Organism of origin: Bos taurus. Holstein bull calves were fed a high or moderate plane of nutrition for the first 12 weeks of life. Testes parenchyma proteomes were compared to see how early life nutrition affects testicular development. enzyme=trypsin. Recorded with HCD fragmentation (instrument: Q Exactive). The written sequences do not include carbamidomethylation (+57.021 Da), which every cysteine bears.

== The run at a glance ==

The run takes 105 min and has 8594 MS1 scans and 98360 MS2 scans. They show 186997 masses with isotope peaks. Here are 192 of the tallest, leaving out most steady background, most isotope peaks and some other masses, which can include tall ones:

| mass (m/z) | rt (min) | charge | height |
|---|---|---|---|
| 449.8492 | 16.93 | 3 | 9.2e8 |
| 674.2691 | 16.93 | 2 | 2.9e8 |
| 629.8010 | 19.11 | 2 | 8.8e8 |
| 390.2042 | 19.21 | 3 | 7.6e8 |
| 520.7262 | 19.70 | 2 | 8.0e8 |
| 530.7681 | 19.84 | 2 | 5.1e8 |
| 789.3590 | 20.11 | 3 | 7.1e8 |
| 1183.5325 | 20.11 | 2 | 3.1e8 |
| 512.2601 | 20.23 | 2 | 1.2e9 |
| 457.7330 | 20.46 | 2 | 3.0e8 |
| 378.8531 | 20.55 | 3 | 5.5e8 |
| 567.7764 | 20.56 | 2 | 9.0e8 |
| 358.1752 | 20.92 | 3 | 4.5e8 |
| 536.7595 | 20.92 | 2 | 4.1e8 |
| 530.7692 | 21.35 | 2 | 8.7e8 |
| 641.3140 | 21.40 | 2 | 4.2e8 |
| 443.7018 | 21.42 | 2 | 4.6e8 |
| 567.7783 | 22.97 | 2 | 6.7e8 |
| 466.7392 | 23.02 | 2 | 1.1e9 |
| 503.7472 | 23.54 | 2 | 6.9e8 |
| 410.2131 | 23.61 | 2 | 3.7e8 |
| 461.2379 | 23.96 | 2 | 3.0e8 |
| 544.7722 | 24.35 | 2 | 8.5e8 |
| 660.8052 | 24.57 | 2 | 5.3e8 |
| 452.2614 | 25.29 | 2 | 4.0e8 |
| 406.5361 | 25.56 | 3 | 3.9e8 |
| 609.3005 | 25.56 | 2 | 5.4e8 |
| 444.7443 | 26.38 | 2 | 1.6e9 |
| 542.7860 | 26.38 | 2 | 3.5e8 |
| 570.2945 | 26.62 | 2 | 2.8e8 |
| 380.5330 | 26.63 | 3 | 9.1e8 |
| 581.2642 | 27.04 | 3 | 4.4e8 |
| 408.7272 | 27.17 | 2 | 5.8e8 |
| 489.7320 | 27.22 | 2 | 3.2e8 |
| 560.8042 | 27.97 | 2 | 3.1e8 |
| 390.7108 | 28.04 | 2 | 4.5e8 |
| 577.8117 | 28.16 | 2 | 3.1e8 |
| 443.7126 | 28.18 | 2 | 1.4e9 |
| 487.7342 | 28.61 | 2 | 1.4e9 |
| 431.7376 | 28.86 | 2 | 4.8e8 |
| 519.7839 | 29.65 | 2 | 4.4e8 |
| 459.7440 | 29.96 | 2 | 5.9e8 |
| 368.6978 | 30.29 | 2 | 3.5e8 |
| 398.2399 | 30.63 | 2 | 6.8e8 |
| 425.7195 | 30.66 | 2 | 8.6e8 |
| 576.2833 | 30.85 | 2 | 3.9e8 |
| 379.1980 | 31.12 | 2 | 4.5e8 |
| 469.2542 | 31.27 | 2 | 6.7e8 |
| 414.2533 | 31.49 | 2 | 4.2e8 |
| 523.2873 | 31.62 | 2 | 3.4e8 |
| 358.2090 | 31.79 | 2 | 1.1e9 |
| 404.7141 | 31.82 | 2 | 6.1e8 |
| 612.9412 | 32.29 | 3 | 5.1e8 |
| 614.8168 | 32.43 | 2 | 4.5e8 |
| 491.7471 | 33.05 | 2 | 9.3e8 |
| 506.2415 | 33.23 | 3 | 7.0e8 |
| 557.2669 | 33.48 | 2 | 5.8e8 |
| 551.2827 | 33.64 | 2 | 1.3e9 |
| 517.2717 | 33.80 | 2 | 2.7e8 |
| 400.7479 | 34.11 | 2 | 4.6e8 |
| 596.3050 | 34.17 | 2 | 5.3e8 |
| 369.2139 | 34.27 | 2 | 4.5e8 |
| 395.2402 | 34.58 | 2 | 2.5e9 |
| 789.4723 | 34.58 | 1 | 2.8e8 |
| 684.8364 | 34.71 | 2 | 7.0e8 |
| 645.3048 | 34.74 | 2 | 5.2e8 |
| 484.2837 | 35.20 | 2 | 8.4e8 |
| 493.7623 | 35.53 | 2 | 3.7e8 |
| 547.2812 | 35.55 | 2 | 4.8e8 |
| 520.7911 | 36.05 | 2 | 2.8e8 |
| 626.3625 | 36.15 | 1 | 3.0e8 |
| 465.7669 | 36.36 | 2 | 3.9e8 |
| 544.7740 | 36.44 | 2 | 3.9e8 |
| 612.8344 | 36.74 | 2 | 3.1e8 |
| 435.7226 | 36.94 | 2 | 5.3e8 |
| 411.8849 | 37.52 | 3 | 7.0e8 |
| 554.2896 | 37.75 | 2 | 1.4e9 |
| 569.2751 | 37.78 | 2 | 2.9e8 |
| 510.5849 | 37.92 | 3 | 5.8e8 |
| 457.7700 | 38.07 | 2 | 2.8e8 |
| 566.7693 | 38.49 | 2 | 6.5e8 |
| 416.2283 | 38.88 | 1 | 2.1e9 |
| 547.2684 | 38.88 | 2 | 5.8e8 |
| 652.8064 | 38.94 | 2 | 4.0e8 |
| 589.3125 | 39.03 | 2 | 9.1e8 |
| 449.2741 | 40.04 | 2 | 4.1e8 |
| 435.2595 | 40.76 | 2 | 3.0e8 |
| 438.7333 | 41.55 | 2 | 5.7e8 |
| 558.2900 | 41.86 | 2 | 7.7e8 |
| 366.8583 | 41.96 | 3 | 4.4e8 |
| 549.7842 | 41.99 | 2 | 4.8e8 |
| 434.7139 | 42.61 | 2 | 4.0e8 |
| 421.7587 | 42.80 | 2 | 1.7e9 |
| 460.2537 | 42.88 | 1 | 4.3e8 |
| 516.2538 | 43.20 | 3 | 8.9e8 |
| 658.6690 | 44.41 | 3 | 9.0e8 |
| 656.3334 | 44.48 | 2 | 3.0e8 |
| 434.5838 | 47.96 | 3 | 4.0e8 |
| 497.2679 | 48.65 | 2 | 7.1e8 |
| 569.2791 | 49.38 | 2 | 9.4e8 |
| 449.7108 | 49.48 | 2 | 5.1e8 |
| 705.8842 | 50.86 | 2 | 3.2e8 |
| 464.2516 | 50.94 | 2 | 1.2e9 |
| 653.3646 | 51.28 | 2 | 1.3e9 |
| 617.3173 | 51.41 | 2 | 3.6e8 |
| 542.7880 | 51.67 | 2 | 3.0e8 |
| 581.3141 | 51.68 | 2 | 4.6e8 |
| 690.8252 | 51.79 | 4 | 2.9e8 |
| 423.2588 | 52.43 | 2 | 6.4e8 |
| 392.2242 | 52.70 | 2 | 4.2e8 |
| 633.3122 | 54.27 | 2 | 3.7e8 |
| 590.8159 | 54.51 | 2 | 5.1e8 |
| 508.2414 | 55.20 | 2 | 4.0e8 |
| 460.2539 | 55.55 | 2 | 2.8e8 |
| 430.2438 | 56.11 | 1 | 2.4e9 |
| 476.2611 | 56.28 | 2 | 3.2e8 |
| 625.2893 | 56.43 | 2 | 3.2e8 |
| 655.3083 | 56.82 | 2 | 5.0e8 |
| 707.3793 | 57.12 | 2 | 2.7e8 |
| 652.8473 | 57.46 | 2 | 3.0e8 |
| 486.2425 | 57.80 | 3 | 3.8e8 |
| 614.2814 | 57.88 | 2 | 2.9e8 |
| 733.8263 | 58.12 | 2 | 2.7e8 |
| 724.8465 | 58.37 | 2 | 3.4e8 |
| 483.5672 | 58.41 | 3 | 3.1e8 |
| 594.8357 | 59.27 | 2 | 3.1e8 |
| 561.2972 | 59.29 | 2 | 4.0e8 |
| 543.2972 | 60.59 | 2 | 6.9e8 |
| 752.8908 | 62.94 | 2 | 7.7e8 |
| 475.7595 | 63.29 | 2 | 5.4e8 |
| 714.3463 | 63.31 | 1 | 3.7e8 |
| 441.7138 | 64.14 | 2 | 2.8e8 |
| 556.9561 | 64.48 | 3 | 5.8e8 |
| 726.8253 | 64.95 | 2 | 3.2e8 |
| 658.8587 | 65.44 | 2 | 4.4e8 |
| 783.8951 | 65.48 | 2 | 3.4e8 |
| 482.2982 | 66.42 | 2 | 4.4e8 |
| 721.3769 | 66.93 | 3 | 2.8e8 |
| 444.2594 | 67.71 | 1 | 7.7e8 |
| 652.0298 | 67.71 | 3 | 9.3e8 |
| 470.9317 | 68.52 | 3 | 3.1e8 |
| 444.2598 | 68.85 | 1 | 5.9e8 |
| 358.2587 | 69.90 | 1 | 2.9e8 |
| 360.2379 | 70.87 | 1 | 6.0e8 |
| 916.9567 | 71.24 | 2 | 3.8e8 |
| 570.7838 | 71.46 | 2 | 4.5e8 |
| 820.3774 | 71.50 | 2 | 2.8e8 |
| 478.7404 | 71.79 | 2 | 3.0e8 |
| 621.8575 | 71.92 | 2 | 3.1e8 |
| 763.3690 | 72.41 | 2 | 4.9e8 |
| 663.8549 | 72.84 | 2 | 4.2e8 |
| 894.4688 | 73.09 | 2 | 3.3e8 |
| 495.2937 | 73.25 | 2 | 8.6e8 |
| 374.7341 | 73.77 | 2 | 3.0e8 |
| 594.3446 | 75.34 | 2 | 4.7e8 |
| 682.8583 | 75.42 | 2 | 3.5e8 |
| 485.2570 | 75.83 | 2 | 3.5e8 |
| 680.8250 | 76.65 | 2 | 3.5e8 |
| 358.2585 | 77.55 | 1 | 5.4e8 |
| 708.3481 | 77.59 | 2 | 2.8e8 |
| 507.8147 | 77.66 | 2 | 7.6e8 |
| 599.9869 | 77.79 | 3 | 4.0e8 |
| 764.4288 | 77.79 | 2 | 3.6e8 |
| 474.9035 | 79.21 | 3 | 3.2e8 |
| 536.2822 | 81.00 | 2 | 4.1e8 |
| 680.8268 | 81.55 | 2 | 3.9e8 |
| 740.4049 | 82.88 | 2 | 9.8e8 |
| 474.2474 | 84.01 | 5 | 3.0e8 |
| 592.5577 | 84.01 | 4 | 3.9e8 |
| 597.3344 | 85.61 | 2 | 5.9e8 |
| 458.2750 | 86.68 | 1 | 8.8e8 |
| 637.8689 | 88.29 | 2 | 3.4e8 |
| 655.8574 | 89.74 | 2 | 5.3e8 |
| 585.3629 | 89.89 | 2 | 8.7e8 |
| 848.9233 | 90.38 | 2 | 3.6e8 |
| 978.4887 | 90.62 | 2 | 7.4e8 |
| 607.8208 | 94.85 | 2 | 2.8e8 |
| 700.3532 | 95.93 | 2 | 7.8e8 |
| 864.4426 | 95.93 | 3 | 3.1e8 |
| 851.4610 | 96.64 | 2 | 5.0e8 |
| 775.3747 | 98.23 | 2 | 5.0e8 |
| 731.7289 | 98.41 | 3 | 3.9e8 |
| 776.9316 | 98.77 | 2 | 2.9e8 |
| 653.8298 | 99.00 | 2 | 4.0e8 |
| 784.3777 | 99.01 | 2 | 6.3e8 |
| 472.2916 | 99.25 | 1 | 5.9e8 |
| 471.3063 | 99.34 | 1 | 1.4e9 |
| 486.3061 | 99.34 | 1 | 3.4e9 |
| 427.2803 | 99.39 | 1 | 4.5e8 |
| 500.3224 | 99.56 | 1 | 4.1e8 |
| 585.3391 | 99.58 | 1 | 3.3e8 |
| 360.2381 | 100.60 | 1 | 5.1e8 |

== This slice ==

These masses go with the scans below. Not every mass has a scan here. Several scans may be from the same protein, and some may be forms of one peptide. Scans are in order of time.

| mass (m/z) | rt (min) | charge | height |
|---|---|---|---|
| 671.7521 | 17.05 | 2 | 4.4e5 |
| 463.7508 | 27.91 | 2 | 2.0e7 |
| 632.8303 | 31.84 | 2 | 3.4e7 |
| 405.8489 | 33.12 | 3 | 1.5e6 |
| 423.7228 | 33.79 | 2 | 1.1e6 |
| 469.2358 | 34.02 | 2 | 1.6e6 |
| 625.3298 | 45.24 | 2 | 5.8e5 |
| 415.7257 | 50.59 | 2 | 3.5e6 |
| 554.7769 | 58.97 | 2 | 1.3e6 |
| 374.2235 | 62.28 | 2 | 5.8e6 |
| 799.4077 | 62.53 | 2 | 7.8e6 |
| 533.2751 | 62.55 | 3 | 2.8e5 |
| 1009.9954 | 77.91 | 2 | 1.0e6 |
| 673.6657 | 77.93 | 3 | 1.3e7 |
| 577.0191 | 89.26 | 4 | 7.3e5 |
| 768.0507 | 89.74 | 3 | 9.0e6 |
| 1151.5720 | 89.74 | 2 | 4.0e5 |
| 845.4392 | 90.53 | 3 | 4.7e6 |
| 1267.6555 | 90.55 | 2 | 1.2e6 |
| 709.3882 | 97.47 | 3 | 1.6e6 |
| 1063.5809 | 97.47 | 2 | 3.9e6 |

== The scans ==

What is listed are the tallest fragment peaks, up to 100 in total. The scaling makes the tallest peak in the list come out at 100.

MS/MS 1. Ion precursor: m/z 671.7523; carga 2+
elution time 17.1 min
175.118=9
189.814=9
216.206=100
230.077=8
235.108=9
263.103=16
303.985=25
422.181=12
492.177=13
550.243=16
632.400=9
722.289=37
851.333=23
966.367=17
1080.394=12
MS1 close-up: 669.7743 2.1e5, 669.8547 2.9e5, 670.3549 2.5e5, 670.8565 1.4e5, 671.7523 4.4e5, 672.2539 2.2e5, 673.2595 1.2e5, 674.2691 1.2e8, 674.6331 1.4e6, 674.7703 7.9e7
Ion assignments: 175.118 -> y1, 422.181 -> y3, 550.243 -> y4, 722.289 -> y6, 851.333 -> y7, 966.367 -> y8, 1080.394 -> y9, 263.103 -> b2, 492.177 -> b4, 235.108 -> a2, 230.077 -> DN internal
Candidate peptides:
1. FDNDEGDQCSR, 0.99
Protein: cGMP-specific 3',5'-cyclic phosphodiesterase (PDE5A, Q28156)

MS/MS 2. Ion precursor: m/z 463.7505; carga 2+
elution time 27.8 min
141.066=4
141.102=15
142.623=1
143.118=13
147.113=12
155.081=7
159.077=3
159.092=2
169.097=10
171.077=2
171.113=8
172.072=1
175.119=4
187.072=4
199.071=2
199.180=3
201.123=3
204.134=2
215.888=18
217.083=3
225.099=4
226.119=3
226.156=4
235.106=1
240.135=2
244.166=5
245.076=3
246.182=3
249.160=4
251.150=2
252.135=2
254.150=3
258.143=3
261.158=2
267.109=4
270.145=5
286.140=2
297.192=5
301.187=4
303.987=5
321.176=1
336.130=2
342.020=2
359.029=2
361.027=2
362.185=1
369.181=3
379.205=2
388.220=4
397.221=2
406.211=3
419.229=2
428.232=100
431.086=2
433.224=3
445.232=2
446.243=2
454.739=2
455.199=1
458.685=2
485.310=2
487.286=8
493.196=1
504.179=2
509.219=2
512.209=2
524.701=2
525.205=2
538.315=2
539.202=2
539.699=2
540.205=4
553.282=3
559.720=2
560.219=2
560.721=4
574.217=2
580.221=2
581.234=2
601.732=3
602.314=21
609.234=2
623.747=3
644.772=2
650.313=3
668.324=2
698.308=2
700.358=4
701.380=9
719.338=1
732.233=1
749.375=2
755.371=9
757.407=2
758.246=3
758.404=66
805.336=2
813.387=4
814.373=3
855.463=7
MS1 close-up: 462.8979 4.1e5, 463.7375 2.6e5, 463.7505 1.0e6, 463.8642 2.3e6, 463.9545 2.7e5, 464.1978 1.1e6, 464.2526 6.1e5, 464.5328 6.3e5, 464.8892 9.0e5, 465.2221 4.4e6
Ion assignments: 147.113 -> y1, 244.166 -> y2, 301.187 -> y3, 388.220 -> y4, 487.286 -> y5, 602.314 -> y6, 701.380 -> y7, 758.404 -> y8, 855.463 -> y9, 428.232 -> y9^2, 169.097 -> b2, 226.119 -> b3, 226.156 -> y2-H2O, 419.229 -> y9-H2O^2, 141.102 -> a2, 155.081 -> PG internal, 254.150 -> PGV internal
Candidate peptides:
1. APGVDVSGPK, 0.99
Protein: AHNAK nucleoprotein (AHNAK, A0A3Q1NE82)

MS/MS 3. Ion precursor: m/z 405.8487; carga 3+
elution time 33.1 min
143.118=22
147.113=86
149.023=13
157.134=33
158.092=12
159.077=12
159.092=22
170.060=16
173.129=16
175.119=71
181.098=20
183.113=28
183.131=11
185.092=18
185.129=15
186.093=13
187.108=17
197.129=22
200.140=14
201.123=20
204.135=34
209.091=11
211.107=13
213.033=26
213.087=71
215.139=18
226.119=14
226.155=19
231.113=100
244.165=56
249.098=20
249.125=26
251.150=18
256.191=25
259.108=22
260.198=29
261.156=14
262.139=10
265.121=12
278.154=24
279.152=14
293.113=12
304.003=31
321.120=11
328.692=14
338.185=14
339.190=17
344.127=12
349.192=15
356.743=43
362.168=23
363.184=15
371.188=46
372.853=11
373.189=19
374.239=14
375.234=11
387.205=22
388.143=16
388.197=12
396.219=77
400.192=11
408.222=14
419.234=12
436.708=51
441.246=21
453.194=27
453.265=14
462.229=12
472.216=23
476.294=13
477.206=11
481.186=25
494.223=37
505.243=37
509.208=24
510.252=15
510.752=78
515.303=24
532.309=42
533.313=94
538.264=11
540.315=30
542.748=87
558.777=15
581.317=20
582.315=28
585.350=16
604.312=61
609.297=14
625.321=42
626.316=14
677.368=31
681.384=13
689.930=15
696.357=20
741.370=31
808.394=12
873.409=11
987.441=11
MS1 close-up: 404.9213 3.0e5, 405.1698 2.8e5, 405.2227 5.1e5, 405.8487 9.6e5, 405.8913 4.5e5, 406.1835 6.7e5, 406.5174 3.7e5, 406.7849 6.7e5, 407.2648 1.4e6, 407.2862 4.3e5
Ion assignments: 147.113 -> y1, 244.165 -> y2, 505.243 -> y4, 604.312 -> y5, 741.370 -> y6, 371.188 -> y6^2, 436.708 -> y7^2, 987.441 -> y8, 494.223 -> y8^2, 542.748 -> y9^2, 362.168 -> y9^3, 344.127 -> b3, 226.155 -> y2-H2O, 373.189 -> y3-H2O, 441.246 -> y4-CH4SO, 540.315 -> y5-CH4SO, 677.368 -> y6-CH4SO, 339.190 -> y6-CH4SO^2, 510.752 -> y9-CH4SO^2, 481.186 -> PDMH internal
Candidate peptides:
1. MPDMHVNM(+15.99)PK, 0.99
Protein: AHNAK nucleoprotein (AHNAK, A0A3Q1NE82)

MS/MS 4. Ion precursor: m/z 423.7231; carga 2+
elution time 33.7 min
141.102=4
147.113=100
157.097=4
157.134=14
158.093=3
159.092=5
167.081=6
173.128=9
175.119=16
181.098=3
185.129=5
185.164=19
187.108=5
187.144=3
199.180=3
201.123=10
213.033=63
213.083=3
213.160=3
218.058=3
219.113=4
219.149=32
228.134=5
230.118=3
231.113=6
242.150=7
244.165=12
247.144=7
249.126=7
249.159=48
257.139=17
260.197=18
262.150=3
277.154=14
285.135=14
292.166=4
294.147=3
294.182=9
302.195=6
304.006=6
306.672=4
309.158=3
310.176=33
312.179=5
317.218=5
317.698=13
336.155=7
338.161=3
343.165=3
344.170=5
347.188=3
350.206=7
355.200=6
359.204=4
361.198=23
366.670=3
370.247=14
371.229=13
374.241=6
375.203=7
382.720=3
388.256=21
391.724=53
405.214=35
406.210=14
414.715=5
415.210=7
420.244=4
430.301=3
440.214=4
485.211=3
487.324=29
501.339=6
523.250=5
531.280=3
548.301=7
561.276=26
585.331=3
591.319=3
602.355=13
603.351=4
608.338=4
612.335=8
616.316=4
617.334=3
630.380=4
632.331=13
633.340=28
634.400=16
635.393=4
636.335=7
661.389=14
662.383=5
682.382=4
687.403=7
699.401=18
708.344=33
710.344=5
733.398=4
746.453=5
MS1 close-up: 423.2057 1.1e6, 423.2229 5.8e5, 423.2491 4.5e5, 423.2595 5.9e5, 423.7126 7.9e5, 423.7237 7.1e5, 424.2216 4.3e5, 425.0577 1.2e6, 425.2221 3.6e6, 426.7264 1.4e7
Ion assignments: 147.113 -> y1, 260.197 -> y2, 374.241 -> y3, 487.324 -> y4, 244.165 -> y4^2, 602.355 -> y5, 699.401 -> y6, 350.206 -> y6^2, 682.382 -> y6-NH3, 181.098 -> b2-CH4SO, 523.250 -> b5-CH4SO, 636.335 -> b6-CH4SO, 391.724 -> prec-CH4SO^2, 414.715 -> prec-H2O^2, 415.210 -> prec-NH3^2
Candidate peptides:
1. M(+15.99)PDINIK, 0.99
Protein: AHNAK nucleoprotein (AHNAK, A0A3Q1NE82)

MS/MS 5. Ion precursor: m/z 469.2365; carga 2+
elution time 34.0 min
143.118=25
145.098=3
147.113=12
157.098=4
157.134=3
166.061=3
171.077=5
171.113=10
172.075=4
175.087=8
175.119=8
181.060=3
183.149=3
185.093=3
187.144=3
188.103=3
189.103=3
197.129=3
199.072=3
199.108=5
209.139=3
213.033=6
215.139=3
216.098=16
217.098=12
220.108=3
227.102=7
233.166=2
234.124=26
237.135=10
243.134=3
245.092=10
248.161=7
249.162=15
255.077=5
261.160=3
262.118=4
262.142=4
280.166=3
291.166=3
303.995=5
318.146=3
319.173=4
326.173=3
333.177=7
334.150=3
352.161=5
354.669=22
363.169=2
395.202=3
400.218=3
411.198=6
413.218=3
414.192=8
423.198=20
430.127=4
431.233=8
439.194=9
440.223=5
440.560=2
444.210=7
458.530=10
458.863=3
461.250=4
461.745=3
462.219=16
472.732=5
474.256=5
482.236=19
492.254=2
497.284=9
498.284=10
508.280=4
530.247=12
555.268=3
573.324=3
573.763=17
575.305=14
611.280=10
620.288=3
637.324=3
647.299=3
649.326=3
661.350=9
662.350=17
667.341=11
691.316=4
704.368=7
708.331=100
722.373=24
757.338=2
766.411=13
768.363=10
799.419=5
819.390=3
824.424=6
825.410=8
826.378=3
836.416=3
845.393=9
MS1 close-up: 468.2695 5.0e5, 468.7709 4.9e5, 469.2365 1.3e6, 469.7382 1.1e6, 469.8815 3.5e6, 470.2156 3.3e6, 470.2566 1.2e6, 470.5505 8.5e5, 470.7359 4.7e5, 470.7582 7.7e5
Ion assignments: 147.113 -> y1, 262.142 -> y2, 333.177 -> y3, 462.219 -> y4, 575.305 -> y5, 722.373 -> y6, 836.416 -> y7, 216.098 -> b2, 363.169 -> b3, 444.210 -> y4-H2O, 704.368 -> y6-H2O, 819.390 -> y7-NH3, 199.072 -> b2-NH3, 188.103 -> a2
Candidate peptides:
1. TNFIEADK, 0.99
Protein: Brefeldin A-inhibited guanine nucleotide-exchange protein 1 (ARFGEF1, O46382)
Likely also present: NFSDVHPEYGSR/3 at m/z 469.88, with 175.119 -> y1, 262.118 -> b2, 319.173 -> y3, 482.236 -> y4, 611.280 -> y5, 708.331 -> y6, 845.393 -> y7

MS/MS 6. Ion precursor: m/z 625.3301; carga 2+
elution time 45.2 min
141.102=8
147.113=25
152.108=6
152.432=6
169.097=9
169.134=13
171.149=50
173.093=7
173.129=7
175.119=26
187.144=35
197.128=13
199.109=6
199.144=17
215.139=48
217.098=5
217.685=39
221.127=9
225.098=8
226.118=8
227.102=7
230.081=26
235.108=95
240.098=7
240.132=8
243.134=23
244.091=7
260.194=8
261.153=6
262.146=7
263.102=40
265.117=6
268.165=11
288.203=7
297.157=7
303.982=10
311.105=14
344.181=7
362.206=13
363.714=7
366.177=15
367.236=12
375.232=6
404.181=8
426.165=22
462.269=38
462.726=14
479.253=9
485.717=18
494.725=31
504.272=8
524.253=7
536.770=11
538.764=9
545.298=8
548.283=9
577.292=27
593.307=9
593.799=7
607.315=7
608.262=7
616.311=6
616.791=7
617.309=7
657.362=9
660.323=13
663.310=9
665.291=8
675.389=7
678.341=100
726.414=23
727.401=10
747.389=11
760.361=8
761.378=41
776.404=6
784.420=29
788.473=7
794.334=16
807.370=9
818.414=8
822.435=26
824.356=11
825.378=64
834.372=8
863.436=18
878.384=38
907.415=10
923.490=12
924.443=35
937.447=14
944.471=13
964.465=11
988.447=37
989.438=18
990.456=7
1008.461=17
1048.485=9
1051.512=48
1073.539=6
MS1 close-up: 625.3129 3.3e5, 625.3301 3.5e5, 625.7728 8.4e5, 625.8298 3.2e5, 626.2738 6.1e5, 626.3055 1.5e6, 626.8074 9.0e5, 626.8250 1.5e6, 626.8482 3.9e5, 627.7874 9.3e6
Ion assignments: 147.113 -> y1, 548.283 -> y4, 663.310 -> y5, 776.404 -> y6, 863.436 -> y7, 964.465 -> y8, 1051.512 -> y9, 199.144 -> b2, 268.165 -> b3-H2O, 171.149 -> a2, 616.311 -> prec-H2O^2
Candidate peptides:
1. VVSTSLDCLQK, 0.80
2. anything else, 0.20
Protein: a variant or close relative of Brefeldin A-inhibited guanine nucleotide-exchange protein 1 (ARFGEF1, O46382), if the peptide is right

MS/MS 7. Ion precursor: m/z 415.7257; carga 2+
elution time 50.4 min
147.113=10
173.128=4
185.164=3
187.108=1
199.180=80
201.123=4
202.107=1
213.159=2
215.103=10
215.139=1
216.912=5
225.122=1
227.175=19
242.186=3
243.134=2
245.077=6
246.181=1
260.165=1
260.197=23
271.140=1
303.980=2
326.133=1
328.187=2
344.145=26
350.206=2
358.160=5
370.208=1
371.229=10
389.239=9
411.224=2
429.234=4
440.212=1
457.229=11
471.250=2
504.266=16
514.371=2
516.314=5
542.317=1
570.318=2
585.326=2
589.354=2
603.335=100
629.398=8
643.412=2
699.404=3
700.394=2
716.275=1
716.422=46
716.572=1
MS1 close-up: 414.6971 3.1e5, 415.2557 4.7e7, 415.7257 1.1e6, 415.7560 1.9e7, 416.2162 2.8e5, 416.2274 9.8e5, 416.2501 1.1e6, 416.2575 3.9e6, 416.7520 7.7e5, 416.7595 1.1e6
Relative to scan 4, this peptide measures about 15.99 Da lighter. The peaks in common include that scan's y1, y2, y6 and y6^2.
Ion assignments: 147.113 -> y1, 260.197 -> y2, 699.404 -> y6, 350.206 -> y6^2, 242.186 -> y2-H2O, 585.326 -> y5-NH3
Candidate peptides:
1. MPDINIK, 0.85
2. anything else, 0.15
Protein: AHNAK nucleoprotein (AHNAK, A0A3Q1NE82)

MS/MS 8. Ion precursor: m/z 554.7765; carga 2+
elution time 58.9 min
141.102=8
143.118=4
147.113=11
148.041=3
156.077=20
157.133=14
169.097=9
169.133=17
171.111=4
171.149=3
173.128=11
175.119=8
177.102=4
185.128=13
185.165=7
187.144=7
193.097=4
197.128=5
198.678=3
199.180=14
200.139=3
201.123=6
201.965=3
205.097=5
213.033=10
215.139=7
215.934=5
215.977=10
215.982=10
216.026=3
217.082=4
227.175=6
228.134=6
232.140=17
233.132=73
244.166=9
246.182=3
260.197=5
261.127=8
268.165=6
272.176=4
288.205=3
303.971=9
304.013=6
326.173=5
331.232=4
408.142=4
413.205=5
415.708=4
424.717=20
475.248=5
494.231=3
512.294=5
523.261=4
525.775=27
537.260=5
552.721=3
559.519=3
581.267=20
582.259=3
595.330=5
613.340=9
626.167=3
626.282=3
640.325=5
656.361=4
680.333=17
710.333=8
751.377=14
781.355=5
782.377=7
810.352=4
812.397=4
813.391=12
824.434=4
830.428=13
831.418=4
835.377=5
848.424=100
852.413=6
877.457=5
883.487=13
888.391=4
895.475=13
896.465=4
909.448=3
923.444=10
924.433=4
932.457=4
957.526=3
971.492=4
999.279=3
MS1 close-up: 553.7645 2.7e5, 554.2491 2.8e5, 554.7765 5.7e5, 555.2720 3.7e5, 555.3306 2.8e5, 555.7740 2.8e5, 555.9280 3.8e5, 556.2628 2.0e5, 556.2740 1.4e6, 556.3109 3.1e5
Ion assignments: 175.119 -> y1, 232.140 -> y2, 494.231 -> y4, 581.267 -> y5, 680.333 -> y6, 751.377 -> y7, 848.424 -> y8, 424.717 -> y8^2, 261.127 -> b2, 830.428 -> y8-H2O, 415.708 -> y8-H2O^2, 197.128 -> b2-CH4SO, 233.132 -> a2, 268.165 -> PAV internal
Candidate peptides:
1. M(+15.99)LPAVSFDGR, 0.99
Protein: UDP-N-acetylglucosamine pyrophosphorylase 1 like 1 (UAP1L1, A0AAA9SCQ9)

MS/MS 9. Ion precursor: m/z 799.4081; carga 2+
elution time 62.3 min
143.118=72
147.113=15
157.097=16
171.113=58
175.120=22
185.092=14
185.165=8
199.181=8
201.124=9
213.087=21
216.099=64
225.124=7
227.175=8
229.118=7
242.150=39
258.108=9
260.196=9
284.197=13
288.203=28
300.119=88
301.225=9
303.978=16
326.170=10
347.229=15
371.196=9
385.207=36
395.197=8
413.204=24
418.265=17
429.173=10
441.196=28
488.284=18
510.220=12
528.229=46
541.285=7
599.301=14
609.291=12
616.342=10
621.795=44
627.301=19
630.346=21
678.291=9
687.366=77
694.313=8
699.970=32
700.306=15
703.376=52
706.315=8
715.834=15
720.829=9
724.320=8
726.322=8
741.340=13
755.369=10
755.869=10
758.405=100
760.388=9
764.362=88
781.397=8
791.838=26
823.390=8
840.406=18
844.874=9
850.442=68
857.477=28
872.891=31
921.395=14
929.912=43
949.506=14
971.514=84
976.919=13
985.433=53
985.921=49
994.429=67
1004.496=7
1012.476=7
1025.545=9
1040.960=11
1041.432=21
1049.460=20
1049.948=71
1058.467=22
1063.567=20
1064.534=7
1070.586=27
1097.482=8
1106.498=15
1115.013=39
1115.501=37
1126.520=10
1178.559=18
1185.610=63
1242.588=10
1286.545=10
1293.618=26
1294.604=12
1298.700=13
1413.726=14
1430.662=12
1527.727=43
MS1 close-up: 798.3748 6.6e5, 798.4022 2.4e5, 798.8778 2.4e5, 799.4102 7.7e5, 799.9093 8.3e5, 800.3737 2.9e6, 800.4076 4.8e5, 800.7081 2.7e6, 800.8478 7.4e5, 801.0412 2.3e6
Ion assignments: 147.113 -> y1, 260.196 -> y2, 347.229 -> y3, 418.265 -> y4, 630.346 -> y6, 687.366 -> y7, 758.405 -> y8, 857.477 -> y9, 971.514 -> y10, 1070.586 -> y11, 1185.610 -> y12, 1298.700 -> y13, 1413.726 -> y14, 185.092 -> b2, 300.119 -> b3, 413.204 -> b4, 528.229 -> b5, 627.301 -> b6, 741.340 -> b7, 840.406 -> b8, 371.196 -> y8-NH3^2, 395.197 -> b4-H2O, 510.220 -> b5-H2O, 609.291 -> b6-H2O, 724.320 -> b7-NH3, 823.390 -> b8-NH3, 157.097 -> a2, 385.207 -> a4, 599.301 -> a6, 326.170 -> PDI internal, 441.196 -> PDID internal
Candidate peptides:
1. SPDIDVNVAGPDASLK, 0.99
Protein: AHNAK nucleoprotein (AHNAK, A0A3Q1NE82)
Likely also present: AVLQENGCPHDDNVFSQAELR/3 at m/z 800.37, with 171.113 -> b2, 175.120 -> y1, 284.197 -> b3, 288.203 -> y2, 488.284 -> y4, 616.342 -> y5, 703.376 -> y6, 850.442 -> y7, 949.506 -> y8, 1106.498 -> b10, 1430.662 -> y12, 1527.727 -> y13

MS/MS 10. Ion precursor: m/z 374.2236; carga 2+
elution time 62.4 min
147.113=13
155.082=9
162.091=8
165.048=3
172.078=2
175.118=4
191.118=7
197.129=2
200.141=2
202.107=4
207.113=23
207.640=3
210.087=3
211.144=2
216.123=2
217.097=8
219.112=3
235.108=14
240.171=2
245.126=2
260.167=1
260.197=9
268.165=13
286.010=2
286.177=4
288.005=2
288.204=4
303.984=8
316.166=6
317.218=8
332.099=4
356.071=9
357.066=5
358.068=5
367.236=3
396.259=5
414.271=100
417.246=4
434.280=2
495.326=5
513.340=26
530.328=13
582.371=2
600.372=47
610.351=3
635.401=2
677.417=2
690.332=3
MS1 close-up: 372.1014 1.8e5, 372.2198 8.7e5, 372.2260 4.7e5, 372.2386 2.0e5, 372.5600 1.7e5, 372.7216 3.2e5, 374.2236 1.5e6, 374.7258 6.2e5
Ion assignments: 147.113 -> y1, 260.197 -> y2, 317.218 -> y3, 414.271 -> y4, 207.640 -> y4^2, 513.340 -> y5, 600.372 -> y6, 235.108 -> b2, 396.259 -> y4-H2O, 217.097 -> b2-H2O, 316.166 -> b3-H2O, 207.113 -> a2, 155.082 -> PG internal, 197.129 -> VP internal, 268.165 -> PGL internal, 367.236 -> VPGL internal
Candidate peptides:
1. FSVPGLK, 0.99
Protein: AHNAK nucleoprotein (AHNAK, A0A3Q1NE82)

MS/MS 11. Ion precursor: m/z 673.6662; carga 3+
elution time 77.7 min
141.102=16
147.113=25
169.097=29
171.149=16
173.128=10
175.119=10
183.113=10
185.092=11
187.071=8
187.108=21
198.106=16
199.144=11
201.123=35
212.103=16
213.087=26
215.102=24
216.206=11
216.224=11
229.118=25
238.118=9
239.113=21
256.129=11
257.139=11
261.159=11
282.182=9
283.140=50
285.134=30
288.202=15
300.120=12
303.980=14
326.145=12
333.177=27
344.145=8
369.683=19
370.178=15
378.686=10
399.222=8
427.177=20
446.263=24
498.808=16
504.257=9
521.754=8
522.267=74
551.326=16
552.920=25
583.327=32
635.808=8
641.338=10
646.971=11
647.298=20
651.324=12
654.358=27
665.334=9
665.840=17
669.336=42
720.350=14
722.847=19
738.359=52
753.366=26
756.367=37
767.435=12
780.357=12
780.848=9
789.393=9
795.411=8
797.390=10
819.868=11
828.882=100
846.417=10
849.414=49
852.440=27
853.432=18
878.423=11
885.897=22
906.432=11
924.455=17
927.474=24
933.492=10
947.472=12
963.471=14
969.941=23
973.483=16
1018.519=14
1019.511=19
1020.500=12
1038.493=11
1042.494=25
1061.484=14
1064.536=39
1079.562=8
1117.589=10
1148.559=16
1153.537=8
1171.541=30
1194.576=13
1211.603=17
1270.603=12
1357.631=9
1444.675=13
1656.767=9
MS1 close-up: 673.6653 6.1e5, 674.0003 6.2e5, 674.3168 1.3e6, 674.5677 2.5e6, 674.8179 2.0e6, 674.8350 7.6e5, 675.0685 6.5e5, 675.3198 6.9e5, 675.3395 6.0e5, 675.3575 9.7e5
Ion assignments: 147.113 -> y1, 583.327 -> y4, 795.411 -> y6, 852.440 -> y7, 1079.562 -> y9, 1194.576 -> y10, 753.366 -> y13^2, 846.417 -> y15^2, 215.102 -> b2, 963.471 -> y8-NH3, 187.108 -> a2
Candidate peptides:
1. VDIDAPDVDVQGPDWHLK, 0.90
Protein: AHNAK nucleoprotein (AHNAK, A0A3Q1NE82)
Likely also present: HTSPVFSPANPDSSVEDCLAHLGEK/4 at m/z 674.32, with 239.113 -> b2, 326.145 -> b3, 333.177 -> y3, 522.267 -> b5, 654.358 -> y6, 669.336 -> b6, 756.367 -> b7, 767.435 -> y7, 924.455 -> b9, 927.474 -> y8, 1038.493 -> b10, 1042.494 -> y9, 1171.541 -> y10, 1270.603 -> y11, 1357.631 -> y12, 1444.675 -> y13

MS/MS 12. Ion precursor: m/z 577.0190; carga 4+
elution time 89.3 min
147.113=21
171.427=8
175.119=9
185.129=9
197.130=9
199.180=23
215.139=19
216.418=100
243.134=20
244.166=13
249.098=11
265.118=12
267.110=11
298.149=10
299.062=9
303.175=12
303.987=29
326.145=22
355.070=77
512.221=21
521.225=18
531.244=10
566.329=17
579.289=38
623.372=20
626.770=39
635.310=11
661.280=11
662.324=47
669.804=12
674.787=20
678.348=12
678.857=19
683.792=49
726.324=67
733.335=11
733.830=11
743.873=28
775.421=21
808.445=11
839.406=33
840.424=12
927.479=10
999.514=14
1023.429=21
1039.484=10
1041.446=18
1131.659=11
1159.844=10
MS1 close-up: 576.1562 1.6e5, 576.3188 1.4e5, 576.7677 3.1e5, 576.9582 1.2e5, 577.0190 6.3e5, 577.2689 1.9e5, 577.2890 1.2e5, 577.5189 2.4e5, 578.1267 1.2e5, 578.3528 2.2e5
Ion assignments: 175.119 -> y1, 303.175 -> y2, 579.289 -> y4, 726.324 -> y5, 839.406 -> y6, 267.110 -> b2, 1041.446 -> b8, 521.225 -> b8^2, 626.770 -> b10^2, 683.792 -> b11^2, 733.335 -> b12^2, 662.324 -> y5-CH4SO, 249.098 -> b2-H2O, 1023.429 -> b8-H2O, 512.221 -> b8-H2O^2, 674.787 -> b11-H2O^2, 326.145 -> PNN internal
Candidate peptides:
1. EHDFFHLDPNNVIM(+15.99)FEQR at M+1, 0.99
Protein: UDP-N-acetylglucosamine pyrophosphorylase 1 like 1 (UAP1L1, A0AAA9SCQ9)

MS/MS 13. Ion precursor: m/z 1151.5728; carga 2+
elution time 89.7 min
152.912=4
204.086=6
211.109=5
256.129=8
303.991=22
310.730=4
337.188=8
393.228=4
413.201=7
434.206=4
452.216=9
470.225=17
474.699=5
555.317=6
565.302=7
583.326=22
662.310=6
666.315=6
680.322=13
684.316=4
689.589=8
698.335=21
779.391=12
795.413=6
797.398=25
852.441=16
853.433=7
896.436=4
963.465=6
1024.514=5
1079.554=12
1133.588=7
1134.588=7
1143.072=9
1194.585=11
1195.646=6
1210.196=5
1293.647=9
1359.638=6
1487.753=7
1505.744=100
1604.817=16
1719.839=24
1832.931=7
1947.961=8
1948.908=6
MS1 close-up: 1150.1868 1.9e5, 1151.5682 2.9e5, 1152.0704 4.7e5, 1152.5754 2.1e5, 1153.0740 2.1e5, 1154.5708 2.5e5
Ion assignments: 583.326 -> y4, 795.413 -> y6, 852.441 -> y7, 1079.554 -> y9, 1194.585 -> y10, 1293.647 -> y11, 1505.744 -> y13, 963.465 -> y8-NH3, 1487.753 -> y13-H2O, 779.391 -> b8-NH3
Candidate peptides:
1. GPKVDIDAPDVDVQGPDWHLK at M+1, 0.90
Protein: AHNAK nucleoprotein (AHNAK, A0A3Q1NE82)

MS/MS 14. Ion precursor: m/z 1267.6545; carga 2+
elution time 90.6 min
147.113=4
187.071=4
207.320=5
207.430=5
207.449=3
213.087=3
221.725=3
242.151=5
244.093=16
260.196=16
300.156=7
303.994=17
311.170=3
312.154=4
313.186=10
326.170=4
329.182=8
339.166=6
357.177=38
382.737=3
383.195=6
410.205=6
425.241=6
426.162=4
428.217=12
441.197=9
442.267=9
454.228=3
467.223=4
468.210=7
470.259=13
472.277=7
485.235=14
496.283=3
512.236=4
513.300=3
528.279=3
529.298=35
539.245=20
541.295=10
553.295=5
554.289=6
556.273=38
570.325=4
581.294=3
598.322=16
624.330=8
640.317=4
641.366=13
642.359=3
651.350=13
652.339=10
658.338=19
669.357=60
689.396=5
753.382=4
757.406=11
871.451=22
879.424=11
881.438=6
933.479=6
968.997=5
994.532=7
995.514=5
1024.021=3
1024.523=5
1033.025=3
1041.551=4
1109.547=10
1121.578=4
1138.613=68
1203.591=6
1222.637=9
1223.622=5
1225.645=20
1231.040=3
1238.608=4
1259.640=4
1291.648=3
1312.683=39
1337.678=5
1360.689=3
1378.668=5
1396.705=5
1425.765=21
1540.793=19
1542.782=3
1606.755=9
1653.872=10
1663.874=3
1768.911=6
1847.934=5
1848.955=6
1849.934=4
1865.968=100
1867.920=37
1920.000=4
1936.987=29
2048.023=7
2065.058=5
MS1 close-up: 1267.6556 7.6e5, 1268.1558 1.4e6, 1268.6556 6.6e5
Ion assignments: 147.113 -> y1, 260.196 -> y2, 472.277 -> y4, 529.298 -> y5, 658.338 -> y6, 757.406 -> y7, 871.451 -> y8, 1041.551 -> y10, 1138.613 -> y11, 1225.645 -> y12, 1312.683 -> y13, 1425.765 -> y14, 1540.793 -> y15, 1653.872 -> y16, 1768.911 -> y17, 1865.968 -> y18, 933.479 -> y18^2, 1936.987 -> y19, 968.997 -> y19^2, 2065.058 -> y20, 1033.025 -> y20^2, 357.177 -> b4, 470.259 -> b5, 598.322 -> b6, 669.357 -> b7, 881.438 -> b9, 994.532 -> b10, 1109.547 -> b11, 1222.637 -> b12, 1396.705 -> b14, 1663.874 -> b17, 1024.523 -> y10-NH3, 1121.578 -> y11-NH3, 1847.934 -> y18-H2O, 1848.955 -> y18-NH3, 2048.023 -> y20-NH3, 1024.021 -> y20-H2O^2, 339.166 -> b4-H2O, 581.294 -> b6-NH3, 651.350 -> b7-H2O, 652.339 -> b7-NH3, 1291.648 -> b13-H2O, 1378.668 -> b14-H2O, 329.182 -> a4, 442.267 -> a5, 570.325 -> a6, 641.366 -> a7, 187.071 -> GE internal, 213.087 -> PD internal, 242.151 -> IQ internal, 244.093 -> GGE internal, 300.156 -> GEI internal, 313.186 -> IQA internal, 326.170 -> PDL internal, 383.195 -> VEGP internal, 428.217 -> GEIQ internal, 441.197 -> PDLD internal
Candidate peptides:
1. IGGEIQAPDLDISSPGINVEGPDIK, 0.99
Protein: AHNAK nucleoprotein (AHNAK, A0A3Q1NE82)

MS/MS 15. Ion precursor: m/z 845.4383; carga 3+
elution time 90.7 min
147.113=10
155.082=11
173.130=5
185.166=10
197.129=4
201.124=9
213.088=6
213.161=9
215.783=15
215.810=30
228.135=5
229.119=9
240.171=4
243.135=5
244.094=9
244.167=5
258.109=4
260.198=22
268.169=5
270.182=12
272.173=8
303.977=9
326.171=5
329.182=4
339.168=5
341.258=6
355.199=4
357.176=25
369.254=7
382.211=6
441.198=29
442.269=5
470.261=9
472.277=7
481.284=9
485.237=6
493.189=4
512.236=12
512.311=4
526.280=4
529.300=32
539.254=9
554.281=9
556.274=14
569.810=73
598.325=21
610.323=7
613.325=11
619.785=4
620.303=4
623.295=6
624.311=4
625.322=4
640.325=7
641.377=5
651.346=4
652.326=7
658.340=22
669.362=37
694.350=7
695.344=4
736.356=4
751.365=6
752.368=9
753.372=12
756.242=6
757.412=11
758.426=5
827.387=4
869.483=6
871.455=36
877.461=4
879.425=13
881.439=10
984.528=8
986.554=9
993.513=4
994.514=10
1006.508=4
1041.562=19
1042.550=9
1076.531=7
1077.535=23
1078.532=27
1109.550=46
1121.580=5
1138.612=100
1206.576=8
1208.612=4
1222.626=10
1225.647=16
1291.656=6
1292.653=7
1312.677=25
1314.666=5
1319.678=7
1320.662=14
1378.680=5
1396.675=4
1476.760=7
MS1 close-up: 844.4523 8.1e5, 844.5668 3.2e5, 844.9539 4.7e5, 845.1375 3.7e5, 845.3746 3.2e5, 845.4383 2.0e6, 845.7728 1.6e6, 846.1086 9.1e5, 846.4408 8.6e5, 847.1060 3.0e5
The same neutral mass as scan 14, at another charge and at about the same time. Shared peaks include that scan's y5, y6, y7, y8, y10, y11, y12 and y13.
Ion assignments: 147.113 -> y1, 260.198 -> y2, 472.277 -> y4, 529.300 -> y5, 658.340 -> y6, 757.412 -> y7, 871.455 -> y8, 984.528 -> y9, 1041.562 -> y10, 1138.612 -> y11, 569.810 -> y11^2, 1225.647 -> y12, 613.325 -> y12^2, 1312.677 -> y13, 228.135 -> b3, 357.176 -> b4, 470.261 -> b5, 598.325 -> b6, 669.362 -> b7, 881.439 -> b9, 994.514 -> b10, 1109.550 -> b11, 1222.626 -> b12, 640.325 -> y6-H2O, 1121.580 -> y11-NH3, 1208.612 -> y12-NH3, 339.168 -> b4-H2O, 651.346 -> b7-H2O, 652.326 -> b7-NH3, 1291.656 -> b13-H2O, 1292.653 -> b13-NH3, 1378.680 -> b14-H2O, 329.182 -> a4, 442.269 -> a5, 155.082 -> PG internal, 173.130 -> IS-CO internal, 201.124 -> IS internal, 213.088 -> PD internal, 229.119 -> DL internal, 243.135 -> EI internal, 244.094 -> GGE internal, 326.171 -> PDL internal, 355.199 -> SPGI internal, 382.211 -> PGIN internal, 441.198 -> PDLD internal, 554.281 -> PDLDI internal, 610.323 -> PGINVE internal
Candidate peptides:
1. IGGEIQAPDLDISSPGINVEGPDIK, 0.99
Protein: AHNAK nucleoprotein (AHNAK, A0A3Q1NE82)
Likely also present: VIGVLEPLDPENYTK/2 at m/z 843.95, with 213.161 -> b2, 270.182 -> b3, 369.254 -> b4, 751.365 -> y6, 1076.531 -> y9

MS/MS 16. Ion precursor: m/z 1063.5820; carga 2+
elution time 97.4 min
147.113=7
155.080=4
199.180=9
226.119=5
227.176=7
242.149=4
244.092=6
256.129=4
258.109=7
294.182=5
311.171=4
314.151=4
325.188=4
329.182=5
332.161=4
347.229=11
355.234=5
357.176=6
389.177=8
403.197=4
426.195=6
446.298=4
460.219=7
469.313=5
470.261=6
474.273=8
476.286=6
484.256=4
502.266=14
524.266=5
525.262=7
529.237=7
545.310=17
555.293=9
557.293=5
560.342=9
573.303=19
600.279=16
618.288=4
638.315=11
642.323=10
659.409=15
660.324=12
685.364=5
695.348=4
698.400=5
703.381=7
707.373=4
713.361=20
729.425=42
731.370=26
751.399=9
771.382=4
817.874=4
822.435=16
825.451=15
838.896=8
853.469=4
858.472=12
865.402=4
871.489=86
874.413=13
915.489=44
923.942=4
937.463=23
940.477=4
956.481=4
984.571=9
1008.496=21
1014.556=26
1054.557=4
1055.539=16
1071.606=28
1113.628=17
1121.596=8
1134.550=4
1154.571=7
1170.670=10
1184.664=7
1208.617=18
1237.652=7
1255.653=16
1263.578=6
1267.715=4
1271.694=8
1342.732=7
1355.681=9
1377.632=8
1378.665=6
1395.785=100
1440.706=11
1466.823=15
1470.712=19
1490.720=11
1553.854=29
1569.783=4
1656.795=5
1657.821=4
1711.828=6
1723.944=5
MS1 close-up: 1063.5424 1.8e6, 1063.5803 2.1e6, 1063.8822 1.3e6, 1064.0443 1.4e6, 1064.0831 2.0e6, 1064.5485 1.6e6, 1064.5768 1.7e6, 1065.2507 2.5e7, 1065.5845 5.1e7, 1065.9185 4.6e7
Ion assignments: 147.113 -> y1, 347.229 -> y3, 446.298 -> y4, 560.342 -> y5, 659.409 -> y6, 871.489 -> y8, 984.571 -> y9, 1071.606 -> y10, 1170.670 -> y11, 1395.785 -> y13, 698.400 -> y13^2, 1466.823 -> y14, 1553.854 -> y15, 1723.944 -> y17, 256.129 -> b3, 403.197 -> b4, 460.219 -> b5, 573.303 -> b6, 731.370 -> b8, 956.481 -> b10, 1055.539 -> b11, 1255.653 -> b13, 853.469 -> y8-H2O, 825.451 -> y16-NH3^2, 555.293 -> b6-H2O, 642.323 -> b7-H2O, 713.361 -> b8-H2O, 1237.652 -> b13-H2O, 545.310 -> a6, 703.381 -> a8, 226.119 -> PQ internal, 314.151 -> PSF-H2O internal, 325.188 -> PQV internal, 329.182 -> GISA internal, 332.161 -> PSF internal, 426.195 -> PDVN internal, 502.266 -> PSFGI internal
Candidate peptides:
1. APSFGISAPQVSIPDVNVSLK, 0.99
Protein: AHNAK nucleoprotein (AHNAK, A0A3Q1NE82)
Likely also present: ILTVEDHYYEGGIGEAVASAVVGEPGVTVTR/3 at m/z 1063.55, with 227.176 -> b2, 729.425 -> y7, 858.472 -> y8, 915.489 -> y9, 1014.556 -> y10, 1113.628 -> y11, 1134.550 -> b9, 1184.664 -> y12, 1271.694 -> y13, 1342.732 -> y14, 1377.632 -> b12, 1490.720 -> b13

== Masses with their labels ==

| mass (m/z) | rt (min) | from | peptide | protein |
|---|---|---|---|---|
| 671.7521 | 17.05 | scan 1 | FDNDEGDQCSR | PDE5A |
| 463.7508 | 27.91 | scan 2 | APGVDVSGPK | AHNAK |
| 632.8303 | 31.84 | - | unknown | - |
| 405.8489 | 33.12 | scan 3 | MPDMHVNM(+15.99)PK | AHNAK |
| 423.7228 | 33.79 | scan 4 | M(+15.99)PDINIK | AHNAK |
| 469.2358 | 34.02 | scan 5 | TNFIEADK | ARFGEF1 |
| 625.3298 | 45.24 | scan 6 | VVSTSLDCLQK (uncertain) | a variant or close relative of ARFGEF1, if the peptide is right |
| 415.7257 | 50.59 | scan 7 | MPDINIK | AHNAK |
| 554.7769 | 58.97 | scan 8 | M(+15.99)LPAVSFDGR | UAP1L1 |
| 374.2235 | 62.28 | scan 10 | FSVPGLK | AHNAK |
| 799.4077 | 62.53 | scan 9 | SPDIDVNVAGPDASLK | AHNAK |
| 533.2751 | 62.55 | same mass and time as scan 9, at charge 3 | SPDIDVNVAGPDASLK | AHNAK |
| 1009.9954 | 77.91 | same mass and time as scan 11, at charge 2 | VDIDAPDVDVQGPDWHLK | AHNAK |
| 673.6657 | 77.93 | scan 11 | VDIDAPDVDVQGPDWHLK | AHNAK |
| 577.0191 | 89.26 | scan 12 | EHDFFHLDPNNVIM(+15.99)FEQR at M+1 | UAP1L1 |
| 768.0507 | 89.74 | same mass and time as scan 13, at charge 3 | GPKVDIDAPDVDVQGPDWHLK at M+1 | AHNAK |
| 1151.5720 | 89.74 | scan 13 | GPKVDIDAPDVDVQGPDWHLK at M+1 | AHNAK |
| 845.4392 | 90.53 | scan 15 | IGGEIQAPDLDISSPGINVEGPDIK | AHNAK |
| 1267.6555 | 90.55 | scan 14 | IGGEIQAPDLDISSPGINVEGPDIK | AHNAK |
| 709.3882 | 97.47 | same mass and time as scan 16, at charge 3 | APSFGISAPQVSIPDVNVSLK | AHNAK |
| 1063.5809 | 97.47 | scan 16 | APSFGISAPQVSIPDVNVSLK | AHNAK |

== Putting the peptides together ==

- Scans 2, 3, 4, 7, 9, 10, 11, 13, 14, 15 and 16: 9 peptides of AHNAK nucleoprotein (AHNAK, A0A3Q1NE82). These scans cover residues 3079-3088, 3278-3284, 3329-3335, 3653-3673, 4801-4816, 4857-4881, 4889-4898 and 4928-4948 of its 5640 residues.
- Scans 8 and 12: 2 peptides of UDP-N-acetylglucosamine pyrophosphorylase 1 like 1 (UAP1L1, A0AAA9SCQ9). These scans cover residues 183-210 of its 537 residues.